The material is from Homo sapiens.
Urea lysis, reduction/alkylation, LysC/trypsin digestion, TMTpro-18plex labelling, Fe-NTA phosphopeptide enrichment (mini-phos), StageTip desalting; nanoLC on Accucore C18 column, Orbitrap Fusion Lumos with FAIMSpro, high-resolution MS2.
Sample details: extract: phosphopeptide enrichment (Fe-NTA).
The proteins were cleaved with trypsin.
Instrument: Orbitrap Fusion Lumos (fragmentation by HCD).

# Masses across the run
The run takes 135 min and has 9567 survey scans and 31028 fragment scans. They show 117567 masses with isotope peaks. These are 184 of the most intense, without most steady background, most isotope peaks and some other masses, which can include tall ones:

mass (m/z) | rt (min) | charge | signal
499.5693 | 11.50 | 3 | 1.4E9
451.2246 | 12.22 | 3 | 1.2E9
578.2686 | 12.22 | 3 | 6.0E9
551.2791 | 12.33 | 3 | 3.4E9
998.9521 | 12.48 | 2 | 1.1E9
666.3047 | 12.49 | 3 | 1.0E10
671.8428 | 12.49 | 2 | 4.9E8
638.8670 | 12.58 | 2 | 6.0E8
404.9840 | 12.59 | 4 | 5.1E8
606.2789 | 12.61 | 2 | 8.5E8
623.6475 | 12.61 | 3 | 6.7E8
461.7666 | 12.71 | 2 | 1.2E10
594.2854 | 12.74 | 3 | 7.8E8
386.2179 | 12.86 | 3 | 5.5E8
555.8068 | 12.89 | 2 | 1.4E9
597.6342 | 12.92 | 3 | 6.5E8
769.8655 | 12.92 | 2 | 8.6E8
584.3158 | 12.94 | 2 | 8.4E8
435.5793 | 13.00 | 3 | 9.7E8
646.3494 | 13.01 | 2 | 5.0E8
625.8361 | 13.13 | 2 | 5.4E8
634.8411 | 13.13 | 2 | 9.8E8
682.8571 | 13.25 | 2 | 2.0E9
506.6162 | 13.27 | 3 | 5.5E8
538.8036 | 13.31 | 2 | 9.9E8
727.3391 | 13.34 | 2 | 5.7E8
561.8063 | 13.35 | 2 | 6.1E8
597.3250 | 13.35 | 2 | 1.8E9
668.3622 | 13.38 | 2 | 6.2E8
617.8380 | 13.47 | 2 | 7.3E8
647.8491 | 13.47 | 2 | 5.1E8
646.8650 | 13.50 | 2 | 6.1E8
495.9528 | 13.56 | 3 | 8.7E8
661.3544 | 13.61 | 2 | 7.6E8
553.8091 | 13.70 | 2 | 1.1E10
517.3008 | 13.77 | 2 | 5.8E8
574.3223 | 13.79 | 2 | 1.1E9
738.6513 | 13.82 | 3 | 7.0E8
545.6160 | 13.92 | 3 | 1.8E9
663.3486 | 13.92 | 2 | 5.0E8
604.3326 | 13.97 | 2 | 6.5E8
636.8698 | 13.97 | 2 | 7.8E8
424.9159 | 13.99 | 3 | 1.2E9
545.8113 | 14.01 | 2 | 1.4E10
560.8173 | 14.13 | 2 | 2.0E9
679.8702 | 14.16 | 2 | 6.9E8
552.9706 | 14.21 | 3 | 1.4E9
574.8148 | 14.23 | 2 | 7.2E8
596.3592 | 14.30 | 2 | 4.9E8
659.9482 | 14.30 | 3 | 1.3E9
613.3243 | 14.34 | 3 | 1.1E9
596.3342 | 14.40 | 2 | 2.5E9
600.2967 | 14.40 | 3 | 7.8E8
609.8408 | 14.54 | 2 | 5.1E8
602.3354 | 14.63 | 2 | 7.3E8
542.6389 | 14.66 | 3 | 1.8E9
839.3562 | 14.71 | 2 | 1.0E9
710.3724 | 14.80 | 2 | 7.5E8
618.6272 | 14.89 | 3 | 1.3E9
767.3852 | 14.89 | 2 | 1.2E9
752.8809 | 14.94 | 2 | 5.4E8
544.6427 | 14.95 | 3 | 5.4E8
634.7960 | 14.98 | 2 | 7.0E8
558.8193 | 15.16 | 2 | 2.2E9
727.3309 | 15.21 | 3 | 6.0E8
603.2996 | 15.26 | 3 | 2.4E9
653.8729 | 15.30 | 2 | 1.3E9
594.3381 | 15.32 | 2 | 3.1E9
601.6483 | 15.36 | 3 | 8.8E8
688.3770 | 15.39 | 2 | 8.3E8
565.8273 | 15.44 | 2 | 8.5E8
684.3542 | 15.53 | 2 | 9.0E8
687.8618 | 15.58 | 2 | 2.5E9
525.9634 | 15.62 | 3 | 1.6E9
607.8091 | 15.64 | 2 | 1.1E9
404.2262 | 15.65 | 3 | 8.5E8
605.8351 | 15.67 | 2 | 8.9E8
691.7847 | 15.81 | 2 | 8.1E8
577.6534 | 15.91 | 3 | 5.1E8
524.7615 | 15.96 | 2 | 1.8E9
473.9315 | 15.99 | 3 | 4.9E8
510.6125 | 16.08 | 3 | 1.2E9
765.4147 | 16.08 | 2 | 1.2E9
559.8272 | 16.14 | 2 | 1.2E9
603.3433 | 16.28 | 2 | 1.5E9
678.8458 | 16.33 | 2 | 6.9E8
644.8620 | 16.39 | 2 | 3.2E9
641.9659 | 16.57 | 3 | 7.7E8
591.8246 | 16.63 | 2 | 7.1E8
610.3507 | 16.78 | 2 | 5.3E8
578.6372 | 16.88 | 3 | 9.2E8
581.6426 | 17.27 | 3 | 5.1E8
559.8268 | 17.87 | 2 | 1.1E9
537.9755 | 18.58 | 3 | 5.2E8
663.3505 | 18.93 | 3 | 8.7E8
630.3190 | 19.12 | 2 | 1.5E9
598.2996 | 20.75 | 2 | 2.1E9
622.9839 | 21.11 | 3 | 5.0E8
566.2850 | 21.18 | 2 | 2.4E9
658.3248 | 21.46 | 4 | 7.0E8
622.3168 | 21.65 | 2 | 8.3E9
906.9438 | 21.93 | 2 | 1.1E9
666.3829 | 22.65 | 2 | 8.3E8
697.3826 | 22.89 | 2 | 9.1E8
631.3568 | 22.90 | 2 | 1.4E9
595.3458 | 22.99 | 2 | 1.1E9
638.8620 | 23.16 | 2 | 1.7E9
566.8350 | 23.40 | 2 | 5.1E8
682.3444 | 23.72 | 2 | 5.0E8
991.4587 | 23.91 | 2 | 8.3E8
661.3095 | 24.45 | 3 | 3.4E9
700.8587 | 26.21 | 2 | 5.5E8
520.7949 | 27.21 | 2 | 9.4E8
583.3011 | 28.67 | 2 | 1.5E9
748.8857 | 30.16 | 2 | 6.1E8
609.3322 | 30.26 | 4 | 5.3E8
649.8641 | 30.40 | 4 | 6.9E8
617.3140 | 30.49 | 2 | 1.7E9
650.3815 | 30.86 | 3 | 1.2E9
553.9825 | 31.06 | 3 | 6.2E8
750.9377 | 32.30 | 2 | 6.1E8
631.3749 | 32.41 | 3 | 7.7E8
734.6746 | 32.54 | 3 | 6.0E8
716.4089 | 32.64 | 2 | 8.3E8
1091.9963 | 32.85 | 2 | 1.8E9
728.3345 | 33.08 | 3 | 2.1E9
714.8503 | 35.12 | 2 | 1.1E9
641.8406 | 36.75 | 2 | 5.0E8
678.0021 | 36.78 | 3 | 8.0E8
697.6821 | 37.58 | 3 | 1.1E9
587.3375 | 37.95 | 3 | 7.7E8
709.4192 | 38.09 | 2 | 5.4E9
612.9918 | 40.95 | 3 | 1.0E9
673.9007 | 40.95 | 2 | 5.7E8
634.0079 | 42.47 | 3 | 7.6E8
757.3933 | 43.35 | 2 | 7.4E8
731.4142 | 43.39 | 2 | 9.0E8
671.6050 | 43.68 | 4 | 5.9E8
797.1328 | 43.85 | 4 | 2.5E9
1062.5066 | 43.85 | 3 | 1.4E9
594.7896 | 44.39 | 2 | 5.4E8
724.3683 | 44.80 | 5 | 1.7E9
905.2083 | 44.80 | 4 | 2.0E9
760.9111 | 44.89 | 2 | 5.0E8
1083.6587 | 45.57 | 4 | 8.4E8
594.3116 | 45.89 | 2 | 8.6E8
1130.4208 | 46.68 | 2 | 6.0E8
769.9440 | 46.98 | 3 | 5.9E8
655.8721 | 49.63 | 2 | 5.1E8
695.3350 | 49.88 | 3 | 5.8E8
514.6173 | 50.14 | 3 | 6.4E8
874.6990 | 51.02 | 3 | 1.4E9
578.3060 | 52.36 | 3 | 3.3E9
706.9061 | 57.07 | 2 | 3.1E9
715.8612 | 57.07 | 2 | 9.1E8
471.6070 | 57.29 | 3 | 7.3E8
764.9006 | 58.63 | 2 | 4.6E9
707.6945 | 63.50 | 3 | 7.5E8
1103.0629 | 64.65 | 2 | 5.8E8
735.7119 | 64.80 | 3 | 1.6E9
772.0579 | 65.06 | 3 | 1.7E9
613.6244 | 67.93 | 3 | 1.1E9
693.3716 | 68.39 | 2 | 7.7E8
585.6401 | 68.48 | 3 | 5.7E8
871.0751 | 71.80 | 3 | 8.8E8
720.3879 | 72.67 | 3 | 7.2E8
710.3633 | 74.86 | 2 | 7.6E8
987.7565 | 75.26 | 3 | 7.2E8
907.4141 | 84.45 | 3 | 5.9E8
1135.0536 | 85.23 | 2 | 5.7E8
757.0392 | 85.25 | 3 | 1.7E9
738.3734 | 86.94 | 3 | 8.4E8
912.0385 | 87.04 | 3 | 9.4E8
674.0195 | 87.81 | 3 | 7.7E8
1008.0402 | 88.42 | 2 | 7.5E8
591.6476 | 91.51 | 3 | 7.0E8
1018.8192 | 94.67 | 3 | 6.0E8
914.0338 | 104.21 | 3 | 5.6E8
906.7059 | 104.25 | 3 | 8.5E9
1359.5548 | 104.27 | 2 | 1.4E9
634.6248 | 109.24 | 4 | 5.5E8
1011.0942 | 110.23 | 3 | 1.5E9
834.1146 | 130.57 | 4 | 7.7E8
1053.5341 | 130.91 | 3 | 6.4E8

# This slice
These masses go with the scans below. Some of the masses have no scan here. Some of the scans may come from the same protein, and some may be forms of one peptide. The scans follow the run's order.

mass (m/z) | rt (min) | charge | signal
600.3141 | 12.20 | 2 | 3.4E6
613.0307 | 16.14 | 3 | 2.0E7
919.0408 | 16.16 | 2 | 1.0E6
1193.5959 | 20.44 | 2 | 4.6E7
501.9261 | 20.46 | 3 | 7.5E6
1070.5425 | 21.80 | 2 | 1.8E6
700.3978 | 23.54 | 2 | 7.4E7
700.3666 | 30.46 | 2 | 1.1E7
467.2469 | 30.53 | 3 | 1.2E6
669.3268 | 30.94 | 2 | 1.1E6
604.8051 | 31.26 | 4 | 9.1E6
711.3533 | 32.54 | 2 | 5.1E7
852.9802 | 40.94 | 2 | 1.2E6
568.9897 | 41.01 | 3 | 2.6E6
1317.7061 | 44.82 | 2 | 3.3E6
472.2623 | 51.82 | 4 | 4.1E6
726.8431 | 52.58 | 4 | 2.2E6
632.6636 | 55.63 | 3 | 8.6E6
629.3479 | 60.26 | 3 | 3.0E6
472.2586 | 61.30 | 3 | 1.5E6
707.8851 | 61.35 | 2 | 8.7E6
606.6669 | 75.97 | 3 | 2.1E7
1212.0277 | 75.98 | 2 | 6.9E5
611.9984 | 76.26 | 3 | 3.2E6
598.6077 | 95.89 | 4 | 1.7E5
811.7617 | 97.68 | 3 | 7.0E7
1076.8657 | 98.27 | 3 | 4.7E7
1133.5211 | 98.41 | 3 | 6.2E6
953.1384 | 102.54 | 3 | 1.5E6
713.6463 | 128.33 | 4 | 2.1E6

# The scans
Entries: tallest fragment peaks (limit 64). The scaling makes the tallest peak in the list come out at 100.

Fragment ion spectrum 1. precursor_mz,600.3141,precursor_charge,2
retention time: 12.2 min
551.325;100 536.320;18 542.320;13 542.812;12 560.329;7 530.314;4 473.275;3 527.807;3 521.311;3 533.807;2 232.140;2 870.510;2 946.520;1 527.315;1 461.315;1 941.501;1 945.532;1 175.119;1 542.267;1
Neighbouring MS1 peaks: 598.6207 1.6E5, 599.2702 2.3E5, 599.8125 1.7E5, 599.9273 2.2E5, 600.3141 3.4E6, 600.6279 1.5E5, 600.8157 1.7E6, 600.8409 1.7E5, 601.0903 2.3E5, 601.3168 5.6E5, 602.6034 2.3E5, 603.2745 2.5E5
Call: (+304.21)-RVPGSS(+79.97)GR
Confidence: tentative
Alternatives: (+304.21)-RVPGS(+79.97)SGR (tentative)
Peak annotations, assuming the first: 175.119 = y1 | 232.140 = y2 | 461.315 = b1 | 542.267 = y6-H3PO4 | 551.325 = precursor-H3PO4++ | 870.510 = b6-H3PO4

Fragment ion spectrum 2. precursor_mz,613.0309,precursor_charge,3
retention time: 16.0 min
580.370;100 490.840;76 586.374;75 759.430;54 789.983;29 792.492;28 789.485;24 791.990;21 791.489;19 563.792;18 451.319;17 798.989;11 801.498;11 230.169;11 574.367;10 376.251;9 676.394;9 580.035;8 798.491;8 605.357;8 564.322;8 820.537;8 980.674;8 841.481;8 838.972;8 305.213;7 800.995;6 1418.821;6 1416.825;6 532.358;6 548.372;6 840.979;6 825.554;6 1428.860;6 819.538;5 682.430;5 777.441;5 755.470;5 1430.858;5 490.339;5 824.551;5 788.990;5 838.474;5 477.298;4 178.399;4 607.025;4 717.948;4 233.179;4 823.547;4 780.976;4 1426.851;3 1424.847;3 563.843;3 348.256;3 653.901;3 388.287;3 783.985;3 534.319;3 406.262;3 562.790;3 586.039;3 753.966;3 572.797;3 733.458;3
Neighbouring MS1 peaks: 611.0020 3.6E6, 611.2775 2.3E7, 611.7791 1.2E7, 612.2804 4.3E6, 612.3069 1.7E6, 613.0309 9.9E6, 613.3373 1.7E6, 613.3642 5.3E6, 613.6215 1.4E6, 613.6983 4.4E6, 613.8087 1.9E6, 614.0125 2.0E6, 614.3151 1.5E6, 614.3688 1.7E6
Call: (+304.21)-ATGAAT(+79.97)PK(+304.21)K(+304.21)
Confidence: firm
Peak annotations: 305.213 = cleaved tag | 348.256 = a1 | 376.251 = b1 | 451.319 = y1 | 477.298 = b2 | 490.840 = y3++ | 532.358 = y4-H3PO4++ | 534.319 = b3 | 580.370 = precursor-H3PO4+++ | 605.357 = b4 | 607.025 = precursor-H2O+++ | 676.394 = b5 | 682.430 = y8-H3PO4++ | 759.430 = b6-H3PO4 | 980.674 = y3

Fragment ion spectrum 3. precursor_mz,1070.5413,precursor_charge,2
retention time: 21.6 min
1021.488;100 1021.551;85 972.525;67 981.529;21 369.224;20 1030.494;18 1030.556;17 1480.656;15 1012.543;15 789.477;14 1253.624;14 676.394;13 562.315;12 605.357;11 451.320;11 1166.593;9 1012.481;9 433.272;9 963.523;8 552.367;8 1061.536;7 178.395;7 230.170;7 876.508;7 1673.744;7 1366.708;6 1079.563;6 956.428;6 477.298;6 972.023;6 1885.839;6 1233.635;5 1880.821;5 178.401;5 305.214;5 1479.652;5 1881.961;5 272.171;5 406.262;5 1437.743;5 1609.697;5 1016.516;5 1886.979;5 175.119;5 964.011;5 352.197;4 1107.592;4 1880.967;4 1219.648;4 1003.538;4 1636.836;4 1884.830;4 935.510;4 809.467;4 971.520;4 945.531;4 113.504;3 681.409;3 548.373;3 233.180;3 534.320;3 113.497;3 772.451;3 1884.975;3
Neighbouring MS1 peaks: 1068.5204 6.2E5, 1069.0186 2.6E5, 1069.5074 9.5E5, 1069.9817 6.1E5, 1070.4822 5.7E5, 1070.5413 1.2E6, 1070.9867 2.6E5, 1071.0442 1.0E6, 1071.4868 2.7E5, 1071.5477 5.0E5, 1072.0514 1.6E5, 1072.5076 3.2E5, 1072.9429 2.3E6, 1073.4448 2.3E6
Call: (+304.21)-TAQALSSGSGS(+79.97)QETK(+304.21)
Confidence: good
Peak annotations: 305.214 = cleaved tag | 406.262 = b1 | 451.320 = y1 | 477.298 = b2 | 552.367 = y2 | 605.357 = b3 | 676.394 = b4 | 681.409 = y3 | 772.451 = b5-NH3 | 789.477 = b5 | 809.467 = y4 | 876.508 = b6 | 935.510 = y6-H3PO4 | 945.531 = b7-H2O | 1003.538 = b8-NH3 | 1021.551 = precursor-H3PO4++ | 1061.536 = precursor-H2O++ | 1079.563 = y8-H3PO4 | 1107.592 = b9 | 1166.593 = y9-H3PO4 | 1233.635 = b11-H3PO4 | 1253.624 = y10-H3PO4 | 1366.708 = y11-H3PO4 | 1437.743 = y12-H3PO4 | 1636.836 = y14-H3PO4

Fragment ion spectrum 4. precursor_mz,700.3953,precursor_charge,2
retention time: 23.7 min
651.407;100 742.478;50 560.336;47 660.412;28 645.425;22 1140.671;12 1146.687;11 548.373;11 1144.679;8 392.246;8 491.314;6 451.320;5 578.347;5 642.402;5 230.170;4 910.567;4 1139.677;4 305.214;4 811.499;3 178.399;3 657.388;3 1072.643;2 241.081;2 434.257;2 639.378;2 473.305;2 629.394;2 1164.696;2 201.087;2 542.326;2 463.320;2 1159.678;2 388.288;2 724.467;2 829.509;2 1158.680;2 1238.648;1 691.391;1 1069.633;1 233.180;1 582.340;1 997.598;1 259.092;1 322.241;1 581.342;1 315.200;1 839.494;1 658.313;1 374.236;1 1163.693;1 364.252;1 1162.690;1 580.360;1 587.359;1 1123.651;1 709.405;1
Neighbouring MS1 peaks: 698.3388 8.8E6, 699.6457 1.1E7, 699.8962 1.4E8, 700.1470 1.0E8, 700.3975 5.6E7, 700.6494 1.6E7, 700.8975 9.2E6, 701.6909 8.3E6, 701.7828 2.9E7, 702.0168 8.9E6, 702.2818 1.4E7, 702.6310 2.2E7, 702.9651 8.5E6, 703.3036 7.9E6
Call: (+304.21)-SVS(+79.97)PPPK(+304.21)
Confidence: firm
Peak annotations: 305.214 = cleaved tag | 364.252 = a1 | 392.246 = b1 | 451.320 = y1 | 463.320 = a2 | 473.305 = b2-H2O | 491.314 = b2 | 548.373 = y2 | 560.336 = b3-H3PO4 | 645.425 = y3 | 651.407 = precursor-H3PO4++ | 657.388 = b4-H3PO4 | 658.313 = b3 | 691.391 = precursor-H2O++ | 724.467 = y4-H2O | 742.478 = y4 | 811.499 = y5-H3PO4 | 910.567 = y6-H3PO4

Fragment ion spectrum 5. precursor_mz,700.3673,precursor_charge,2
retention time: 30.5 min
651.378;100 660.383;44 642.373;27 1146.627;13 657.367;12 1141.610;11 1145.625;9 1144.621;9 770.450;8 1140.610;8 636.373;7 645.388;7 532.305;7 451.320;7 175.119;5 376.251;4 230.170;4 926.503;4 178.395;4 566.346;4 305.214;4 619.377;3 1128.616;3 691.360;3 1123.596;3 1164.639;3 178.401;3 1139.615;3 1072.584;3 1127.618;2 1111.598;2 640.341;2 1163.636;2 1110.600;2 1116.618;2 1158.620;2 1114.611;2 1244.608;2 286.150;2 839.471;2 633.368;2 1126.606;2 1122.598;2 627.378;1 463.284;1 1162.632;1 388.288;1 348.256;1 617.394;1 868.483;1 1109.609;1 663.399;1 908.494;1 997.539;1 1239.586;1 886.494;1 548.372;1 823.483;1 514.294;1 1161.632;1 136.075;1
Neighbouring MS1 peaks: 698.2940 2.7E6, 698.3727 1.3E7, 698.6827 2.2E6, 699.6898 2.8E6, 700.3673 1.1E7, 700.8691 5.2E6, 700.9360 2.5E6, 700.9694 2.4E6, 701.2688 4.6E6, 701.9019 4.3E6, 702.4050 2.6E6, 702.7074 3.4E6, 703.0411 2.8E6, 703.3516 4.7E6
Call: (+304.21)-ASS(+79.97)LPGSLQR
Confidence: firm
Peak annotations: 175.119 = y1 | 286.150 = y2-NH3 | 305.214 = cleaved tag | 348.256 = a1 | 376.251 = b1 | 463.284 = b2 | 532.305 = b3-H3PO4 | 640.341 = y6-NH3 | 645.388 = b4-H3PO4 | 651.378 = precursor-H3PO4++ | 657.367 = y6 | 691.360 = precursor-H2O++ | 770.450 = y7 | 839.471 = y8-H3PO4 | 886.494 = b7-H3PO4 | 926.503 = y9-H3PO4

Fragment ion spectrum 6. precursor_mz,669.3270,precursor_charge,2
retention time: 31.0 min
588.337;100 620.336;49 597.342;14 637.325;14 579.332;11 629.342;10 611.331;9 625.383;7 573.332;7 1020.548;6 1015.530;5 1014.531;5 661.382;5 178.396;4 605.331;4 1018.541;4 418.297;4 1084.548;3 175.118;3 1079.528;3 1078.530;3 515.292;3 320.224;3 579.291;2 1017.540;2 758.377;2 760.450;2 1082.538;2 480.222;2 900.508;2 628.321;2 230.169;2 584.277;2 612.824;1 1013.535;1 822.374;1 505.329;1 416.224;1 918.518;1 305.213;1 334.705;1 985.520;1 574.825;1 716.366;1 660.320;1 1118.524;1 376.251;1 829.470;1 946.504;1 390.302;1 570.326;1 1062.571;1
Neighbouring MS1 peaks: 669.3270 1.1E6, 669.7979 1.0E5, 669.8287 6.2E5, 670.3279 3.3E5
Call: (+304.21)-LSSS(+79.97)VSAM(+15.99)R
Confidence: tentative
Alternatives: (+304.21)-LSS(+79.97)SVSAM(+15.99)R (tentative)
Peak annotations, assuming the first: 175.118 = y1 | 305.213 = cleaved tag | 390.302 = a1 | 416.224 = y4-CH4SO | 418.297 = b1 | 480.222 = y4 | 505.329 = b2 | 515.292 = y5-CH4SO | 579.291 = y5 | 620.336 = precursor-H3PO4++ | 637.325 = precursor-CH4SO++ | 660.320 = precursor-H2O++ | 661.382 = b4-H3PO4 | 760.450 = b5-H3PO4 | 822.374 = y8-H3PO4 | 918.518 = b7-H3PO4

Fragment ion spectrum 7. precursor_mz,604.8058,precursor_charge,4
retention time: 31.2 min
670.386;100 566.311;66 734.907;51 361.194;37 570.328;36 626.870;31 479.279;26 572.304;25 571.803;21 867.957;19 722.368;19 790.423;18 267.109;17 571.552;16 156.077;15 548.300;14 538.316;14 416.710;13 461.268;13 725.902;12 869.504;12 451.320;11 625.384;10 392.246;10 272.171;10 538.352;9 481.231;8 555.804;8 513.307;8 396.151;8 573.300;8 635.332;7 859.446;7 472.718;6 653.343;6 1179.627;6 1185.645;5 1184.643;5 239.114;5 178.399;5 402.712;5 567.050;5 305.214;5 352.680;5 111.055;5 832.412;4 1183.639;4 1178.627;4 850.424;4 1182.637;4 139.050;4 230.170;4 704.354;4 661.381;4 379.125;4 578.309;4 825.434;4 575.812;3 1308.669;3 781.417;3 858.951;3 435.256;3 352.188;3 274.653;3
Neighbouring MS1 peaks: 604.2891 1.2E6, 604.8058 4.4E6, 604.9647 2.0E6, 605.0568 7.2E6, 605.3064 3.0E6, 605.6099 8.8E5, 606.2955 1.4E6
Call: (+304.21)-SSSSS(+79.97)QESLNRPFSSK(+304.21)
Confidence: fair
Alternatives: (+304.21)-SSSSSQES(+79.97)LNRPFSSK(+304.21) (speculative)
Peak annotations, assuming the first: 305.214 = cleaved tag | 392.246 = b1 | 435.256 = y5++ | 451.320 = y1 | 461.268 = b2-H2O | 479.279 = b2 | 513.307 = y6++ | 538.316 = a3 | 538.352 = y2 | 548.300 = b3-H2O | 566.311 = b3 | 570.328 = y7++ | 625.384 = y3 | 626.870 = y8++ | 635.332 = b4-H2O | 653.343 = b4 | 661.381 = y9-H2O++ | 670.386 = y9++ | 722.368 = b5-H3PO4 | 725.902 = y10-H2O++ | 734.907 = y10++ | 790.423 = y11-NH3++ | 850.424 = b6-H3PO4 | 869.504 = y5

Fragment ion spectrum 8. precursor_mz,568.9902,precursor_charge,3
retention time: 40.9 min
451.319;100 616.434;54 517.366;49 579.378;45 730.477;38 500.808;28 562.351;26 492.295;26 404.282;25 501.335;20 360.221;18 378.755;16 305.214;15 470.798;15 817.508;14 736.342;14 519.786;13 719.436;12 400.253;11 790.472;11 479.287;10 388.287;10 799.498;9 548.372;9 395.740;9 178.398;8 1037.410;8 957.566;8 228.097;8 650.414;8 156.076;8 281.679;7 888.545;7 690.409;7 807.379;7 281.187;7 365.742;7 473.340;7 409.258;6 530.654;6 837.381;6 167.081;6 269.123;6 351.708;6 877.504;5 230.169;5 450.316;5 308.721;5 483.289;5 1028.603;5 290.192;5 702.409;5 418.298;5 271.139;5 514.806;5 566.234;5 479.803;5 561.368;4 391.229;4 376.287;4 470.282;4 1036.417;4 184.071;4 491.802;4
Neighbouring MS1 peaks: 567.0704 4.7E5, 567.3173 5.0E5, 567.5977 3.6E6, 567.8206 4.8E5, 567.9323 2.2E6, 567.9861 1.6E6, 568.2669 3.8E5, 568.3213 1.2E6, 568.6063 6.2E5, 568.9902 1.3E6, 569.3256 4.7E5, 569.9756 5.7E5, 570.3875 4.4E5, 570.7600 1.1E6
Call: (+304.21)-VLVNSAS(+79.97)AQK(+304.21)
Confidence: firm
Peak annotations: 281.679 = y2-NH3++ | 290.192 = y2++ | 305.214 = cleaved tag | 360.221 = y4-H3PO4++ | 376.287 = a1 | 395.740 = y5-H3PO4++ | 404.282 = b1 | 451.319 = y1 | 517.366 = b2 | 561.368 = y2-H2O | 562.351 = y2-NH3 | 579.378 = y2 | 616.434 = b3 | 650.414 = y3 | 719.436 = y4-H3PO4 | 730.477 = b4 | 790.472 = y5-H3PO4 | 799.498 = b5-H2O | 817.508 = b5 | 877.504 = y6-H3PO4 | 888.545 = b6 | 957.566 = b7-H3PO4 | 1028.603 = b8-H3PO4

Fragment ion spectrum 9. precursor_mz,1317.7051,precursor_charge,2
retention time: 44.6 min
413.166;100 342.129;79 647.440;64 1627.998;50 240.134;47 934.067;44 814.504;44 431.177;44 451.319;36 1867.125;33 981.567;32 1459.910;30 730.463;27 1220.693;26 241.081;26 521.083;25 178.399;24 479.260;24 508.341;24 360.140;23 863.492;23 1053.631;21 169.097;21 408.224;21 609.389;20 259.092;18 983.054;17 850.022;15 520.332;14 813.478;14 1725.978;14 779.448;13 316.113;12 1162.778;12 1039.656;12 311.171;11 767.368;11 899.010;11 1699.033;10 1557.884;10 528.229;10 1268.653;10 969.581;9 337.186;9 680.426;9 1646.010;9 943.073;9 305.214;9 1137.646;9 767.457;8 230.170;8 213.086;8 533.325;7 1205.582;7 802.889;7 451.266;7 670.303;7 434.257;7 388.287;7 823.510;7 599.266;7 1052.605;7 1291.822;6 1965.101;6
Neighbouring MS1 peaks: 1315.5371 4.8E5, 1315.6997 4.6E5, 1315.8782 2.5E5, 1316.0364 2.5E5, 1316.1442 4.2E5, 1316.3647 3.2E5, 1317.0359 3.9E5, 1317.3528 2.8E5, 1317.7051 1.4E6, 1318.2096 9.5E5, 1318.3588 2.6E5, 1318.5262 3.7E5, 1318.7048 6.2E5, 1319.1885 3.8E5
Call: (+42.01)-SETAPAAPAAPAPAEK(+304.21)T(+79.97)PVK(+304.21)
Confidence: firm
Peak annotations: 169.097 = internal AP | 240.134 = internal APA | 241.081 = b2-H2O | 259.092 = b2 | 305.214 = cleaved tag | 311.171 = internal APAA | 337.186 = internal PAAP | 342.129 = b3-H2O | 360.140 = b3 | 408.224 = internal PAAPA | 413.166 = b4-H2O | 431.177 = b4 | 451.319 = y1 | 479.260 = internal PAAPAA | 528.229 = b5 | 599.266 = b6 | 647.440 = y3 | 670.303 = b7 | 814.504 = y10-H3PO4++ | 850.022 = y11-H3PO4++ | 863.492 = y10++ | 899.010 = y11++ | 934.067 = y13-H3PO4++ | 969.581 = y14-H3PO4++ | 983.054 = y13++ | 1053.631 = y16-H3PO4++ | 1162.778 = y5-H3PO4 | 1291.822 = y6-H3PO4 | 1459.910 = y8-H3PO4 | 1557.884 = y8 | 1627.998 = y10-H3PO4 | 1699.033 = y11-H3PO4 | 1725.978 = y10 | 1867.125 = y13-H3PO4 | 1965.101 = y13

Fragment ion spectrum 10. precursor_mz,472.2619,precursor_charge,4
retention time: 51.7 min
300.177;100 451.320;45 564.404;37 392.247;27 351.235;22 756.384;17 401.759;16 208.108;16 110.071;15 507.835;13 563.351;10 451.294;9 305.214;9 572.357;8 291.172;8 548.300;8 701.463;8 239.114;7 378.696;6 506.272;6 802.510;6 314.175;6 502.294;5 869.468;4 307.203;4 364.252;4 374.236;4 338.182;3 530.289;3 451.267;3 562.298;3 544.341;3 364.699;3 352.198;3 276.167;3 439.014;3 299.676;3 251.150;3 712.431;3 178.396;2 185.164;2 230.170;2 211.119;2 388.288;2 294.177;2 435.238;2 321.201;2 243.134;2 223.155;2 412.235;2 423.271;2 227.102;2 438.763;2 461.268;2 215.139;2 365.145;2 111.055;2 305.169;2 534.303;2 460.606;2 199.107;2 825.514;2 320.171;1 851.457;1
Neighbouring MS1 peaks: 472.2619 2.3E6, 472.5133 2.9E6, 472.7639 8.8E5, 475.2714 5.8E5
Call: (+304.21)-SSS(+79.97)PELVTHLK(+304.21)
Confidence: fair
Alternatives: (+304.21)-SS(+79.97)SPELVTHLK(+304.21) (speculative)
Peak annotations, assuming the first: 110.071 = immonium H | 199.107 = internal PE-CO | 211.119 = internal TH-CO | 215.139 = internal EL-CO | 223.155 = internal HL-CO | 227.102 = internal PE | 239.114 = internal TH | 243.134 = internal EL | 251.150 = internal HL | 305.214 = cleaved tag | 320.171 = internal VTH-H2O | 338.182 = internal VTH | 351.235 = y3++ | 352.198 = internal THL | 364.252 = a1 | 392.247 = b1 | 401.759 = y4++ | 451.267 = internal LVTH | 451.294 = y5++ | 451.320 = y1 | 461.268 = b2-H2O | 507.835 = y6++ | 548.300 = b3-H3PO4 | 563.351 = y7-H2O++ | 564.404 = y2 | 572.357 = y7++ | 701.463 = y3 | 802.510 = y4

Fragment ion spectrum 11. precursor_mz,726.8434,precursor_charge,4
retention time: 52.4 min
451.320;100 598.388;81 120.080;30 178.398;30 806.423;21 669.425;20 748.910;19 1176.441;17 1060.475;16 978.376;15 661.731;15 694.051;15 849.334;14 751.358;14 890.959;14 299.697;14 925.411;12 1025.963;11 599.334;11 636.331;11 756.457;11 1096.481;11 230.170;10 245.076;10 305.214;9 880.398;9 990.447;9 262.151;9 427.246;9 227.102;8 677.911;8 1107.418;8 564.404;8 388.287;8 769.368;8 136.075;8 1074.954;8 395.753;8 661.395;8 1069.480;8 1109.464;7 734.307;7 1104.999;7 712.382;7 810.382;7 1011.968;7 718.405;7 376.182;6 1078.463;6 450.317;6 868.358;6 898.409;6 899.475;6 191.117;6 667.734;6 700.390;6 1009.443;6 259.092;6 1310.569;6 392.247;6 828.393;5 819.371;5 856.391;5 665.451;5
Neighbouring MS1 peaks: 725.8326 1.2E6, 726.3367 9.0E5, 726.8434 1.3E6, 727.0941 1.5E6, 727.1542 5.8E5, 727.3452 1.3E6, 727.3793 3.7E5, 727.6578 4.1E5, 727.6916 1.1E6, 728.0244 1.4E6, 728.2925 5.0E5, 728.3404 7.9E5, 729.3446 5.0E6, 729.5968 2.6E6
Call: (+304.21)-S(+79.97)FDDEESVDGNRPSSAASAFK(+304.21)
Confidence: firm
Peak annotations: 120.080 = immonium F | 245.076 = internal DE | 259.092 = internal EE | 299.697 = y2++ | 305.214 = cleaved tag | 451.320 = y1 | 598.388 = y2 | 636.331 = b3-H3PO4 | 669.425 = y3 | 734.307 = b3 | 748.910 = y12++ | 751.358 = b4-H3PO4 | 756.457 = y4 | 806.423 = y13++ | 819.371 = b12-H3PO4++ | 849.334 = b4 | 868.358 = b12++ | 880.398 = b5-H3PO4 | 890.959 = y15-NH3++ | 899.475 = y15++ | 978.376 = b5 | 990.447 = b16-H3PO4++ | 1009.443 = b6-H3PO4 | 1025.963 = b17-H3PO4++ | 1069.480 = b18-H3PO4++ | 1074.954 = b17++ | 1096.481 = b7-H3PO4 | 1104.999 = b19-H3PO4++ | 1107.418 = b6 | 1109.464 = b18-H2O++ | 1176.441 = b7-H2O | 1310.569 = b9-H3PO4

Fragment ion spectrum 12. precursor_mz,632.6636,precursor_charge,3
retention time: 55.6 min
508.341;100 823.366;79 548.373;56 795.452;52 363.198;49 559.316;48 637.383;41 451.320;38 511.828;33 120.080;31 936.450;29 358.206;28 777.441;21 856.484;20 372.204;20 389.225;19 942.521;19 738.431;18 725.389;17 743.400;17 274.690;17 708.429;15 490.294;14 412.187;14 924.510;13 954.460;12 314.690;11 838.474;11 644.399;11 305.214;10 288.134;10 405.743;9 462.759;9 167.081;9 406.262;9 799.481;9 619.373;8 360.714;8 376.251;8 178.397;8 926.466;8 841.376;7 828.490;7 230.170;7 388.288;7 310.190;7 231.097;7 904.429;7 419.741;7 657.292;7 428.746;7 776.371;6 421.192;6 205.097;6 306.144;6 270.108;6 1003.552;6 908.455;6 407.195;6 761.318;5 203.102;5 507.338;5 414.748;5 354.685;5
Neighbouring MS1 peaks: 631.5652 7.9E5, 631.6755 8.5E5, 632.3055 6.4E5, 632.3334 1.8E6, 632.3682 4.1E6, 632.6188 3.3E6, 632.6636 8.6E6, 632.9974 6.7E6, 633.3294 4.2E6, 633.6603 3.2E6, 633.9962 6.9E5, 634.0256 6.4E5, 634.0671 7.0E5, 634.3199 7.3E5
Call: (+304.21)-ANS(+79.97)PSLFGTEGK(+304.21)
Confidence: firm
Peak annotations: 120.080 = immonium F | 203.102 = internal TE-CO | 205.097 = internal FG | 231.097 = internal TE | 288.134 = internal FGT-H2O | 305.214 = cleaved tag | 306.144 = internal FGT | 310.190 = y3-H2O++ | 360.714 = y4-H2O++ | 376.251 = b1 | 389.225 = y5-H2O++ | 451.320 = y1 | 462.759 = y6-H2O++ | 490.294 = b2 | 508.341 = y2 | 559.316 = b3-H3PO4 | 619.373 = y3-H2O | 637.383 = y3 | 657.292 = b3 | 738.431 = y4 | 743.400 = b5-H3PO4 | 777.441 = y5-H2O | 795.452 = y5 | 823.366 = b5-H2O | 841.376 = b5 | 856.484 = b6-H3PO4 | 924.510 = y6-H2O | 926.466 = a6 | 936.450 = b6-H2O | 942.521 = y6 | 954.460 = b6 | 1003.552 = b7-H3PO4

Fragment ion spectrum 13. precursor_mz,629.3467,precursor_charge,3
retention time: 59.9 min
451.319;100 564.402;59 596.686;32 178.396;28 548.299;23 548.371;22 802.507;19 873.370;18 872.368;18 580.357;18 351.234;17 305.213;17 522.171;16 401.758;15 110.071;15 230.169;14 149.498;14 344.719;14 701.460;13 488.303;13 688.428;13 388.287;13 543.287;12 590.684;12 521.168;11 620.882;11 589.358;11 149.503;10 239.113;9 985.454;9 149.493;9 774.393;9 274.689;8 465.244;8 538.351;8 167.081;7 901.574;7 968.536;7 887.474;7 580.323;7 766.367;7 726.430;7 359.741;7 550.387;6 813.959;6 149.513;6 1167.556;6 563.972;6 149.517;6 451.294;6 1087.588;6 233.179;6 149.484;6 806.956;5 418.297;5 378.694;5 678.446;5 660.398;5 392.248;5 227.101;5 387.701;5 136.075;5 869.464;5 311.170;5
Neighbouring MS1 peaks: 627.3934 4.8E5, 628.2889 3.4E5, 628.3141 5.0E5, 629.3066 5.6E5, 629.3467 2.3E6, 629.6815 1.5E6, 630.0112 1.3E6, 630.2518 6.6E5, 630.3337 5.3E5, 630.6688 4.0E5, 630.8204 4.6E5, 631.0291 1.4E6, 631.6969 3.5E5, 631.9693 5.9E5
Call: (+304.21)-SSS(+79.97)PELVTHLK(+304.21)
Confidence: fair
Alternatives: (+304.21)-SS(+79.97)SPELVTHLK(+304.21) (speculative)
Peak annotations, assuming the first: 110.071 = immonium H | 227.101 = internal PE | 239.113 = internal TH | 305.213 = cleaved tag | 351.234 = y3++ | 392.248 = b1 | 401.758 = y4++ | 451.294 = y5++ | 451.319 = y1 | 548.299 = b3-H3PO4 | 564.402 = y2 | 596.686 = precursor-H3PO4+++ | 620.882 = y8++ | 701.460 = y3 | 774.393 = b5-H3PO4 | 802.507 = y4 | 872.368 = b5 | 873.370 = b5 M+1 | 887.474 = b6-H3PO4 | 901.574 = y5 | 985.454 = b6 | 1087.588 = b8-H3PO4 | 1167.556 = b8-H2O

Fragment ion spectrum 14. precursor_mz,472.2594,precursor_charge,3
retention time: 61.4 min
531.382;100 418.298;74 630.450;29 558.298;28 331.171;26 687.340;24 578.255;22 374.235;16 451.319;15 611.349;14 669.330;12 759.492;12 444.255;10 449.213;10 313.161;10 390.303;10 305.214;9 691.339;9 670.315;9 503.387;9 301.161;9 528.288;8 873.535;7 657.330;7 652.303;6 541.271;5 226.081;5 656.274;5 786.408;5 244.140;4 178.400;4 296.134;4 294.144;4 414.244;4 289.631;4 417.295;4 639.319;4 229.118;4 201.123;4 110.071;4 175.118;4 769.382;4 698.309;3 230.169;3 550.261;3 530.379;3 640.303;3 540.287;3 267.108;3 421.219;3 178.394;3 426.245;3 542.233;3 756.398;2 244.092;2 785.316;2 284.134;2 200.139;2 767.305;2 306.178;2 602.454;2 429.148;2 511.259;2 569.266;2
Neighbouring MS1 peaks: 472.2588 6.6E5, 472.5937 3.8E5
Call: (+304.21)-LIVENLSS(+79.97)R
Confidence: good
Alternatives: (+304.21)-LIVENLS(+79.97)SR (speculative)
Peak annotations, assuming the first: 175.118 = y1 | 201.123 = internal LS | 226.081 = internal EN-H2O | 229.118 = internal VE | 244.092 = internal EN | 244.140 = y2-H3PO4 | 305.214 = cleaved tag | 331.171 = y3-H3PO4 | 390.303 = a1 | 418.298 = b1 | 429.148 = y3 | 444.255 = y4-H3PO4 | 503.387 = a2 | 531.382 = b2 | 542.233 = y4 | 558.298 = y5-H3PO4 | 602.454 = a3 | 630.450 = b3 | 656.274 = y5 | 687.340 = y6-H3PO4 | 759.492 = b4 | 767.305 = y6-H2O | 785.316 = y6 | 786.408 = y7-H3PO4 | 873.535 = b5

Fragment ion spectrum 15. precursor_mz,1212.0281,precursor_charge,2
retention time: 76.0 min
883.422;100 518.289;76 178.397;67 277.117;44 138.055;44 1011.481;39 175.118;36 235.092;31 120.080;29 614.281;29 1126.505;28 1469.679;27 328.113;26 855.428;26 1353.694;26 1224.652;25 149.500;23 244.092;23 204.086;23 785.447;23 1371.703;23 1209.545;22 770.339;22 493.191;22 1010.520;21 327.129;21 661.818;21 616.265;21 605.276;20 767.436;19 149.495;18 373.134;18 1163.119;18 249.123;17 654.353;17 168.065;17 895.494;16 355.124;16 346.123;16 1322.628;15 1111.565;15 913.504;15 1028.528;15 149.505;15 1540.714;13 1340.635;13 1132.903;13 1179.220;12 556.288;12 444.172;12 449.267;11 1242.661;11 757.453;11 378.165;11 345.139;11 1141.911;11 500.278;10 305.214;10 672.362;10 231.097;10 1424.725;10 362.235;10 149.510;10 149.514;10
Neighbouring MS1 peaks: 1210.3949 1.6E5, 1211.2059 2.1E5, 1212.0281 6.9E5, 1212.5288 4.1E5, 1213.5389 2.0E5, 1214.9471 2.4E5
Call: (+304.21)-GSS(+79.97)PGIQDTLEAEDGAFETD
Confidence: firm
Peak annotations: 120.080 = immonium F | 231.097 = internal ET | 235.092 = y2 | 244.092 = internal QD | 249.123 = internal FE-CO | 277.117 = internal FE | 305.214 = cleaved tag | 327.129 = internal QDT-H2O | 345.139 = internal QDT | 346.123 = y3-H2O | 362.235 = b1 | 373.134 = internal AEDG | 378.165 = internal FET | 449.267 = b2 | 493.191 = y4-H2O | 518.289 = b3-H3PO4 | 616.265 = b3 | 672.362 = b5-H3PO4 | 770.339 = b5 | 785.447 = b6-H3PO4 | 855.428 = a6 | 883.422 = b6 | 913.504 = b7-H3PO4 | 1011.481 = b7 | 1028.528 = b8-H3PO4 | 1126.505 = b8 | 1209.545 = b9-H2O | 1242.661 = b10-H3PO4 | 1322.628 = b10-H2O | 1340.635 = b10 | 1371.703 = b11-H3PO4 | 1469.679 = b11 | 1540.714 = b12

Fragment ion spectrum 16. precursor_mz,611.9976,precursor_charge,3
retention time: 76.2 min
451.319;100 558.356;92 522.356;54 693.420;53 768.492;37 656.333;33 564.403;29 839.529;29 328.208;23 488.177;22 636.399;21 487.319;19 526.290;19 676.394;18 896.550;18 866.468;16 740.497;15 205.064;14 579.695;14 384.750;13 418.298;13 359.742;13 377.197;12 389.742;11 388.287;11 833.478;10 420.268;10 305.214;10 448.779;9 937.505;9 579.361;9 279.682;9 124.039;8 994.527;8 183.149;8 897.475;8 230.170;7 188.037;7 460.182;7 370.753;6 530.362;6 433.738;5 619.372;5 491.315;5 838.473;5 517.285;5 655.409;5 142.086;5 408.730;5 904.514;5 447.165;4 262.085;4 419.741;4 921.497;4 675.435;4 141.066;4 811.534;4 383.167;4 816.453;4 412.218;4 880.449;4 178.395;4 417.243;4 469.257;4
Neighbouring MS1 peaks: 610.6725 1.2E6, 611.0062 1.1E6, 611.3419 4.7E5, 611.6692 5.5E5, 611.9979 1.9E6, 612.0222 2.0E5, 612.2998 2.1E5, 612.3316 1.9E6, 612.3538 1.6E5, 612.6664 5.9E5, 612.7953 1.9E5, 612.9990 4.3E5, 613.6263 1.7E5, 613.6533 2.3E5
Call: (+304.21)-LS(+79.97)APLAGM(+15.99)GNAK(+304.21)
Confidence: firm
Peak annotations: 205.064 = internal GM(+15.99) | 262.085 = internal GM(+15.99)G | 305.214 = cleaved tag | 412.218 = y5-NH3++ | 418.298 = b1 | 451.319 = y1 | 487.319 = b2-H3PO4 | 522.356 = y2 | 558.356 = b3-H3PO4 | 619.372 = y3-NH3 | 636.399 = y3 | 655.409 = b4-H3PO4 | 656.333 = b3 | 676.394 = y4-NH3 | 693.420 = y4 | 768.492 = b5-H3PO4 | 833.478 = y6-CH4SO | 838.473 = a5 | 839.529 = b6-H3PO4 | 866.468 = b5 | 880.449 = y6-NH3 | 896.550 = b7-H3PO4 | 897.475 = y6 | 904.514 = y7-CH4SO | 937.505 = b6 | 994.527 = b7

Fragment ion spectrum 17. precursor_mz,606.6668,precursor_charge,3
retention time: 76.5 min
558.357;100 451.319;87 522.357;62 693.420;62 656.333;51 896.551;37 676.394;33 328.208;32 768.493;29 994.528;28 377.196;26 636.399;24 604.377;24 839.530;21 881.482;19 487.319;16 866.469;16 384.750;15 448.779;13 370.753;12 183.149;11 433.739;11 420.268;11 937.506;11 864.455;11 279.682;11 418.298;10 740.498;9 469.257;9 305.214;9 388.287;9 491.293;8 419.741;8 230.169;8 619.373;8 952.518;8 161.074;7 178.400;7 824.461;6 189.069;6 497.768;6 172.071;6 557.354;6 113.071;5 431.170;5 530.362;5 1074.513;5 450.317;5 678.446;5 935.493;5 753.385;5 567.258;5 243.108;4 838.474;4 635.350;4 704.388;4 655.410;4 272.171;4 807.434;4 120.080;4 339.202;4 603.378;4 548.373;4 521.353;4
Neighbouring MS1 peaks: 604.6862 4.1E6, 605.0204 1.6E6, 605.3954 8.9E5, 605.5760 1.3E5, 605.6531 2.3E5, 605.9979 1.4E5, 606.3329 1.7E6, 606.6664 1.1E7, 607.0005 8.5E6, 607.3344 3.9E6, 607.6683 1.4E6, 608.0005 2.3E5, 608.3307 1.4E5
Relative to scan 16, this peptide measures about 15.99 Da lighter. The peaks in common include that scan's b3, b5, b6, b7, y1, y2, y3 and y4. Shifted by that mass: scan 16's y6 to 881.482.
Call: (+304.21)-LS(+79.97)APLAGMGNAK(+304.21)
Confidence: firm
Peak annotations: 161.074 = internal GM-CO | 172.071 = internal GN | 189.069 = internal GM | 243.108 = internal GNA | 305.214 = cleaved tag | 339.202 = internal PLAG | 418.298 = b1 | 451.319 = y1 | 487.319 = b2-H3PO4 | 522.357 = y2 | 558.357 = b3-H3PO4 | 619.373 = y3-NH3 | 636.399 = y3 | 655.410 = b4-H3PO4 | 656.333 = b3 | 676.394 = y4-NH3 | 693.420 = y4 | 753.385 = b4 | 768.493 = b5-H3PO4 | 807.434 = y5-NH3 | 824.461 = y5 | 838.474 = a5 | 839.530 = b6-H3PO4 | 864.455 = y6-NH3 | 866.469 = b5 | 881.482 = y6 | 896.551 = b7-H3PO4 | 935.493 = y7-NH3 | 937.506 = b6 | 952.518 = y7 | 994.528 = b7

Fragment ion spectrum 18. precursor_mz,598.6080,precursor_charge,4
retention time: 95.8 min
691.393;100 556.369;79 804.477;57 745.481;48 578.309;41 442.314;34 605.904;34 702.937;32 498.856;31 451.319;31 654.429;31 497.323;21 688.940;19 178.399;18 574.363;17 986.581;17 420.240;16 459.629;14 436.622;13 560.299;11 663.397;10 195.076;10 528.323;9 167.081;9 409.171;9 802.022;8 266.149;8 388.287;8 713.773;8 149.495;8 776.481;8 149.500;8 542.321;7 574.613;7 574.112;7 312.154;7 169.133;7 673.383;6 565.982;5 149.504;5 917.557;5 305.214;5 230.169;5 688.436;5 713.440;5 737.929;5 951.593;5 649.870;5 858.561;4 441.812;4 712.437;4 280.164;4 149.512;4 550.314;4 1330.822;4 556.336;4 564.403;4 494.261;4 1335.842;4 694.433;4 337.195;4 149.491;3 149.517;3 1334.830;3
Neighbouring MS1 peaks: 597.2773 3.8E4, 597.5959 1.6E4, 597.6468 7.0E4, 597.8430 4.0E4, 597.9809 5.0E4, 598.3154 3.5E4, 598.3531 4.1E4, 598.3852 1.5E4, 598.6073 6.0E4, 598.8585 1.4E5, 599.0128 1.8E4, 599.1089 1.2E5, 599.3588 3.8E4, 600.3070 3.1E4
Call: (+304.21)-SLADILDPS(+79.97)VK(+304.21)IK(+304.21)
Confidence: firm
Peak annotations: 305.214 = cleaved tag | 451.319 = y1 | 498.856 = y3++ | 564.403 = y2 | 574.112 = precursor-H3PO4++++ | 574.363 = precursor-H3PO4++++ M+1 | 574.613 = precursor-H3PO4++++ M+2 | 663.397 = a4 | 673.383 = b4-H2O | 688.940 = y7-H3PO4++ | 691.393 = b4 | 737.929 = y7++ | 745.481 = y8-H3PO4++ | 776.481 = a5 | 802.022 = y9-H3PO4++ | 804.477 = b5 | 917.557 = b6 | 951.593 = y12-H3PO4++

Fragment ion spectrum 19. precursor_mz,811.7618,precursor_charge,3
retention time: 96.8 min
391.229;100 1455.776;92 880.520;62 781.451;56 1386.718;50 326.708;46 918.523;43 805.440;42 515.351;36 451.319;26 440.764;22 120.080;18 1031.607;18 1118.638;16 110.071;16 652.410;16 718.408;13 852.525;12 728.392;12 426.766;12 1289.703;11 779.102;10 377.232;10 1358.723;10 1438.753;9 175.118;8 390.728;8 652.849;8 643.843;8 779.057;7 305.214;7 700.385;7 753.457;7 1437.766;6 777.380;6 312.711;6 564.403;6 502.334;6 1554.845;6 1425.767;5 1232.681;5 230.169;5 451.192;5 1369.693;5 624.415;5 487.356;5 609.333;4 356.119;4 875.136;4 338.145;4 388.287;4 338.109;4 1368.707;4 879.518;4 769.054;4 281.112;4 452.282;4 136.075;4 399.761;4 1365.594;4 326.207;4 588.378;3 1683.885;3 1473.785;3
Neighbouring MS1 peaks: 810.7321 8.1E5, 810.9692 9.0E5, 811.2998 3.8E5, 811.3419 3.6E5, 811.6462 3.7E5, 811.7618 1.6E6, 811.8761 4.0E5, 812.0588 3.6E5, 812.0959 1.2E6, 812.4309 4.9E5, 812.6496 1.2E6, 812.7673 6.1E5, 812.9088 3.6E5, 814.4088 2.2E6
Call: (+304.21)-PLHEVPS(+79.97)GNSLLSSETILR
Confidence: firm
Peak annotations: 110.071 = immonium H | 175.118 = y1 | 305.214 = cleaved tag | 326.708 = b3++ | 391.229 = b4++ | 440.764 = b5++ | 487.356 = a2 | 502.334 = y4 | 515.351 = b2 | 609.333 = b9-H3PO4++ | 624.415 = a3 | 652.410 = b3 | 652.849 = b10-H3PO4++ | 718.408 = y6 | 728.392 = y14-H3PO4++ | 753.457 = a4 | 777.380 = y14++ | 779.102 = precursor-H3PO4+++ | 781.451 = b4 | 805.440 = y7 | 852.525 = a5 | 880.520 = b5 | 918.523 = y8 | 1031.607 = y9 | 1118.638 = y10 | 1232.681 = y11 | 1289.703 = y12 | 1358.723 = y13-H3PO4 | 1455.776 = y14-H3PO4 | 1554.845 = y15-H3PO4 | 1683.885 = y16-H3PO4

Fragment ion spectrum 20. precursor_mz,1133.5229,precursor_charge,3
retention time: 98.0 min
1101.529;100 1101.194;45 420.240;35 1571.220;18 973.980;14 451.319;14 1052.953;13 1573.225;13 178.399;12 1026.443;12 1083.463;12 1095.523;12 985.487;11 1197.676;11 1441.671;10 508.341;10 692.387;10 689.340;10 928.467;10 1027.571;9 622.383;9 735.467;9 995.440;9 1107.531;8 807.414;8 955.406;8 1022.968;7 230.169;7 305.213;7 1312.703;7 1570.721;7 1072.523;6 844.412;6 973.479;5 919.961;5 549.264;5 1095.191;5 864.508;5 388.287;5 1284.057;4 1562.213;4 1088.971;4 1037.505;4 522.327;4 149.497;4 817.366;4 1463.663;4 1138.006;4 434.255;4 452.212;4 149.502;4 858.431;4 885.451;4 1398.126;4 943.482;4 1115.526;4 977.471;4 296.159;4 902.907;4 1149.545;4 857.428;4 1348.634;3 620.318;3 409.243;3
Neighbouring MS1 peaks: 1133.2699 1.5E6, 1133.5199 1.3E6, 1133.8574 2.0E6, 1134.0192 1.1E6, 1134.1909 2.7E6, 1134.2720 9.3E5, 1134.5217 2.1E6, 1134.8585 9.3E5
Call: (+304.21)-NGYGFVEFEDS(+79.97)RDADDAVYELNGK(+304.21)
Confidence: firm
Peak annotations: 305.213 = cleaved tag | 451.319 = y1 | 508.341 = y2 | 622.383 = y3 | 735.467 = y4 | 864.508 = y5 | 885.451 = y13++ | 919.961 = y14-H3PO4++ | 977.471 = y15-H3PO4++ | 1027.571 = y6 | 1115.526 = y17-H3PO4++ | 1197.676 = y8 | 1312.703 = y9 | 1441.671 = y23-H3PO4++

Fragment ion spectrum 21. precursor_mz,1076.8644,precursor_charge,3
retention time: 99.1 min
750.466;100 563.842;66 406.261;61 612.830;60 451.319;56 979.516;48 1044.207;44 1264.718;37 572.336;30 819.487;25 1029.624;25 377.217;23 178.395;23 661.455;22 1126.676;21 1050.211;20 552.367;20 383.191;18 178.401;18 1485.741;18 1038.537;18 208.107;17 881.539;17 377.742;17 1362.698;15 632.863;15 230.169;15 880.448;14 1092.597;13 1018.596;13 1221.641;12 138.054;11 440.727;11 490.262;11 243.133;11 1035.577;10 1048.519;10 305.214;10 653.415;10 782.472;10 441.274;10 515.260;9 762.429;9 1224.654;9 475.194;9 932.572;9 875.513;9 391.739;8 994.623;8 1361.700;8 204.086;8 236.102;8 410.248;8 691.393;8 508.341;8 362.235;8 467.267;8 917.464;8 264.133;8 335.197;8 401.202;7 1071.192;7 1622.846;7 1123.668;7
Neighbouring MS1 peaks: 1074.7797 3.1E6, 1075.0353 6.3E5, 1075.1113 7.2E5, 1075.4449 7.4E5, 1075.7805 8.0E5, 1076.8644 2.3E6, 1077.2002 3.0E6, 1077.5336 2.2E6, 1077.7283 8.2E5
Call: (+304.21)-GVTEAIQNFS(+79.97)FRSQEDMNEPLK(+304.21)
Confidence: tentative
Alternatives: (+304.21)-GVTEAIQNFSFRS(+79.97)QEDMNEPLK(+304.21) (tentative)
Peak annotations, assuming the first: 305.214 = cleaved tag | 362.235 = b1 | 451.319 = y1 | 661.455 = y3 | 691.393 = b4 | 762.429 = b5 | 875.513 = b6 | 1035.577 = y6 | 1044.207 = precursor-H3PO4+++ | 1048.519 = b16-H3PO4++ | 1071.192 = precursor-NH3+++

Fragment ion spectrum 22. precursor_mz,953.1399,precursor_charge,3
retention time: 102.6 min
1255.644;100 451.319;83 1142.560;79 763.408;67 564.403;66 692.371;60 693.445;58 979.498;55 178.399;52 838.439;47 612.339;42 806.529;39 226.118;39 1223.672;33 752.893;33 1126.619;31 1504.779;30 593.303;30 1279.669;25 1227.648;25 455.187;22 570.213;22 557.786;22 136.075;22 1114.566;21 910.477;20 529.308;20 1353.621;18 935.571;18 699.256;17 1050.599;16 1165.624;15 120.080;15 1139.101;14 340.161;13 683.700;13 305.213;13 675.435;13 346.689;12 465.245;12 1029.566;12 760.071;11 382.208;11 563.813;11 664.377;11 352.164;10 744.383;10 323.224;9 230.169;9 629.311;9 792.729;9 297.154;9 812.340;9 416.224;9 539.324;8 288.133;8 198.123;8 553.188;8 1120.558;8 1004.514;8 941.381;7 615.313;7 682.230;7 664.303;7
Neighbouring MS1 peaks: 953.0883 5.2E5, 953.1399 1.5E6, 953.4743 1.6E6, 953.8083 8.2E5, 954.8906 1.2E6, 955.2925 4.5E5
Call: (+304.21)-C(+57.02)QVAFS(+79.97)YLPQNDDELELK(+304.21)
Confidence: firm
Peak annotations: 120.080 = immonium F | 136.075 = immonium Y | 198.123 = internal PQ-CO | 226.118 = internal PQ | 305.213 = cleaved tag | 340.161 = internal PQN | 451.319 = y1 | 455.187 = internal PQND | 465.245 = b1 | 564.403 = y2 | 570.213 = internal PQNDD | 593.303 = b2 | 664.377 = a3 | 675.435 = y3-H2O | 692.371 = b3 | 693.445 = y3 | 699.256 = internal PQNDDE | 744.383 = y10-NH3++ | 752.893 = y10++ | 763.408 = b4 | 806.529 = y4 | 910.477 = b5 | 935.571 = y5 | 979.498 = b6-H3PO4 | 1050.599 = y6 | 1142.560 = b7-H3PO4 | 1165.624 = y7 | 1255.644 = b8-H3PO4 | 1279.669 = y8 | 1353.621 = b8 | 1504.779 = y10

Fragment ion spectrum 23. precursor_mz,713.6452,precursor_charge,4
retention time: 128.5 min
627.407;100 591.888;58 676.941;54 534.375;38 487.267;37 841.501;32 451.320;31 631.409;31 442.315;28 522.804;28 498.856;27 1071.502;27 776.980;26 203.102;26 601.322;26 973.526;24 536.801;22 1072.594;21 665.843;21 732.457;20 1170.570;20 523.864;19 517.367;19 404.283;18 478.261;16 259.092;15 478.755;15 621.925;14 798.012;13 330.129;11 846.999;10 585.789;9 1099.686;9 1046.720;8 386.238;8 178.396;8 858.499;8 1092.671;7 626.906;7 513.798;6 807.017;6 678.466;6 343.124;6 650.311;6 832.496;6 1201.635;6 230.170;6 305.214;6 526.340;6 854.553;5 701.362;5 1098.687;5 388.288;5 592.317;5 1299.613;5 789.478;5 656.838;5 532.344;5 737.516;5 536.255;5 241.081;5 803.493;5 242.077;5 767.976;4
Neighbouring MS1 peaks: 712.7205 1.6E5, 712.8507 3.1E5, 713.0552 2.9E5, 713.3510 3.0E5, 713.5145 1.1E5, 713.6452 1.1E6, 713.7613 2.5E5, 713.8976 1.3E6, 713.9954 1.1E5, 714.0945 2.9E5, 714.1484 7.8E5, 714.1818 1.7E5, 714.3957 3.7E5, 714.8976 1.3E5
Call: (+304.21)-VLNTGS(+79.97)DVEEAVADALK(+304.21)K(+304.21)
Confidence: firm
Peak annotations: 241.081 = internal EE-H2O | 259.092 = internal EE | 305.214 = cleaved tag | 330.129 = internal EEA | 404.283 = b1 | 442.315 = y2++ | 451.320 = y1 | 498.856 = y3++ | 517.367 = b2 | 534.375 = y4++ | 591.888 = y5++ | 627.407 = y6++ | 631.409 = b3 | 676.941 = y7++ | 732.457 = b4 | 767.976 = y9-H2O++ | 776.980 = y9++ | 789.478 = b5 | 832.496 = y10-H2O++ | 841.501 = y10++ | 858.499 = b6-H3PO4 | 973.526 = b7-H3PO4 | 1071.502 = b7 | 1072.594 = b8-H3PO4 | 1170.570 = b8 | 1201.635 = b9-H3PO4 | 1299.613 = b9

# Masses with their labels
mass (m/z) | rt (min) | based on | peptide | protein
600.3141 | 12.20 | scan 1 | (+304.21)-RVPGSS(+79.97)GR (site uncertain) | OXSR1
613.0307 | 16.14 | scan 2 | (+304.21)-ATGAAT(+79.97)PK(+304.21)K(+304.21) | H1-4
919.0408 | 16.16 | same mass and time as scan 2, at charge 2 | (+304.21)-ATGAAT(+79.97)PK(+304.21)K(+304.21) | H1-4
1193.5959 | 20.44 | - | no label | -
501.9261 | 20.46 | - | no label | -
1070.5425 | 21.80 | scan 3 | (+304.21)-TAQALSSGSGS(+79.97)QETK(+304.21) | OXSR1
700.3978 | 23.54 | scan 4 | (+304.21)-SVS(+79.97)PPPK(+304.21) | SRSF6
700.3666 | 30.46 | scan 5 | (+304.21)-ASS(+79.97)LPGSLQR | CLASP2
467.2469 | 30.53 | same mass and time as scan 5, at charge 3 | (+304.21)-ASS(+79.97)LPGSLQR | CLASP2
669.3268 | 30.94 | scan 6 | (+304.21)-LSSS(+79.97)VSAM(+15.99)R (site uncertain) | CLASP2
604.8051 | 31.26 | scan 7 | (+304.21)-SSSSS(+79.97)QESLNRPFSSK(+304.21) (site uncertain) | CLASP2
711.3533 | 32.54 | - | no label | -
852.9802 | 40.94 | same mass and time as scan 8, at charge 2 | (+304.21)-VLVNSAS(+79.97)AQK(+304.21) | CLASP2
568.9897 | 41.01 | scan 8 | (+304.21)-VLVNSAS(+79.97)AQK(+304.21) | CLASP2
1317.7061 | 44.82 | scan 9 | (+42.01)-SETAPAAPAAPAPAEK(+304.21)T(+79.97)PVK(+304.21) | H1-4
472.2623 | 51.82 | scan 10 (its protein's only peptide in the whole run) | (+304.21)-SSS(+79.97)PELVTHLK(+304.21) (site uncertain) | ARHGAP1 (rests on one peptide)
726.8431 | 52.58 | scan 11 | (+304.21)-S(+79.97)FDDEESVDGNRPSSAASAFK(+304.21) | CLASP2
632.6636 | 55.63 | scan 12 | (+304.21)-ANS(+79.97)PSLFGTEGK(+304.21) | SH3KBP1
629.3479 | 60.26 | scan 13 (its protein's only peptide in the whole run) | (+304.21)-SSS(+79.97)PELVTHLK(+304.21) (site uncertain) | ARHGAP1 (rests on one peptide)
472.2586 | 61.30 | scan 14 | (+304.21)-LIVENLSS(+79.97)R (site uncertain) | SRSF6 (or a close relative)
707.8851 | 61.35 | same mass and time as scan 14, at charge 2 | (+304.21)-LIVENLSS(+79.97)R (site uncertain) | SRSF6 (or a close relative)
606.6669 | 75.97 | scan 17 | (+304.21)-LS(+79.97)APLAGMGNAK(+304.21) | CLASP2
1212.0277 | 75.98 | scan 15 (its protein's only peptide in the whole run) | (+304.21)-GSS(+79.97)PGIQDTLEAEDGAFETD | WDR3 (rests on one peptide)
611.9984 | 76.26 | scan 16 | (+304.21)-LS(+79.97)APLAGM(+15.99)GNAK(+304.21) | CLASP2
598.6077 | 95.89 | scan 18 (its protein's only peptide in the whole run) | (+304.21)-SLADILDPS(+79.97)VK(+304.21)IK(+304.21) | SHROOM2 (rests on one peptide)
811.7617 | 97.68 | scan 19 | (+304.21)-PLHEVPS(+79.97)GNSLLSSETILR | SH3KBP1
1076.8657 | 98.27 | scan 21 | (+304.21)-GVTEAIQNFS(+79.97)FRSQEDMNEPLK(+304.21) (site uncertain) | CLASP2
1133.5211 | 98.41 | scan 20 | (+304.21)-NGYGFVEFEDS(+79.97)RDADDAVYELNGK(+304.21) | SRSF6
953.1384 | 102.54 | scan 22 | (+304.21)-C(+57.02)QVAFS(+79.97)YLPQNDDELELK(+304.21) | SH3KBP1
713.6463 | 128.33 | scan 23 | (+304.21)-VLNTGS(+79.97)DVEEAVADALK(+304.21)K(+304.21) | CLASP2

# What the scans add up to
- Scans 1 and 3: 2 peptides of Serine/threonine-protein kinase OSR1 (OXSR1, O95747). These scans cover residues 320-327 and 417-431 of its 527 residues.
- Scans 2 and 9: 2 peptides of Histone H1.4 (H1-4, P10412). These scans cover residues 2-21 and 141-149 of its 219 residues.
- Scans 4, 14 and 20: 3 peptides of Serine/arginine-rich splicing factor 6 (SRSF6, Q13247). These scans cover residues 35-58, 112-120 and 314-320 of its 344 residues. 1 of the peptides could also come from a close relative.
- Scans 5, 6, 7, 8, 11, 16, 17, 21 and 23: 8 peptides of CLIP-associating protein 2 (CLASP2, O75122). These scans cover residues 8-28, 323-338, 358-367, 429-440, 483-492, 582-608 and 943-964 of its 1294 residues.
- Scans 12, 19 and 22: 3 peptides of SH3 domain-containing kinase-binding protein 1 (SH3KBP1, Q96B97). These scans cover residues 73-91, 103-120 and 585-596 of its 665 residues.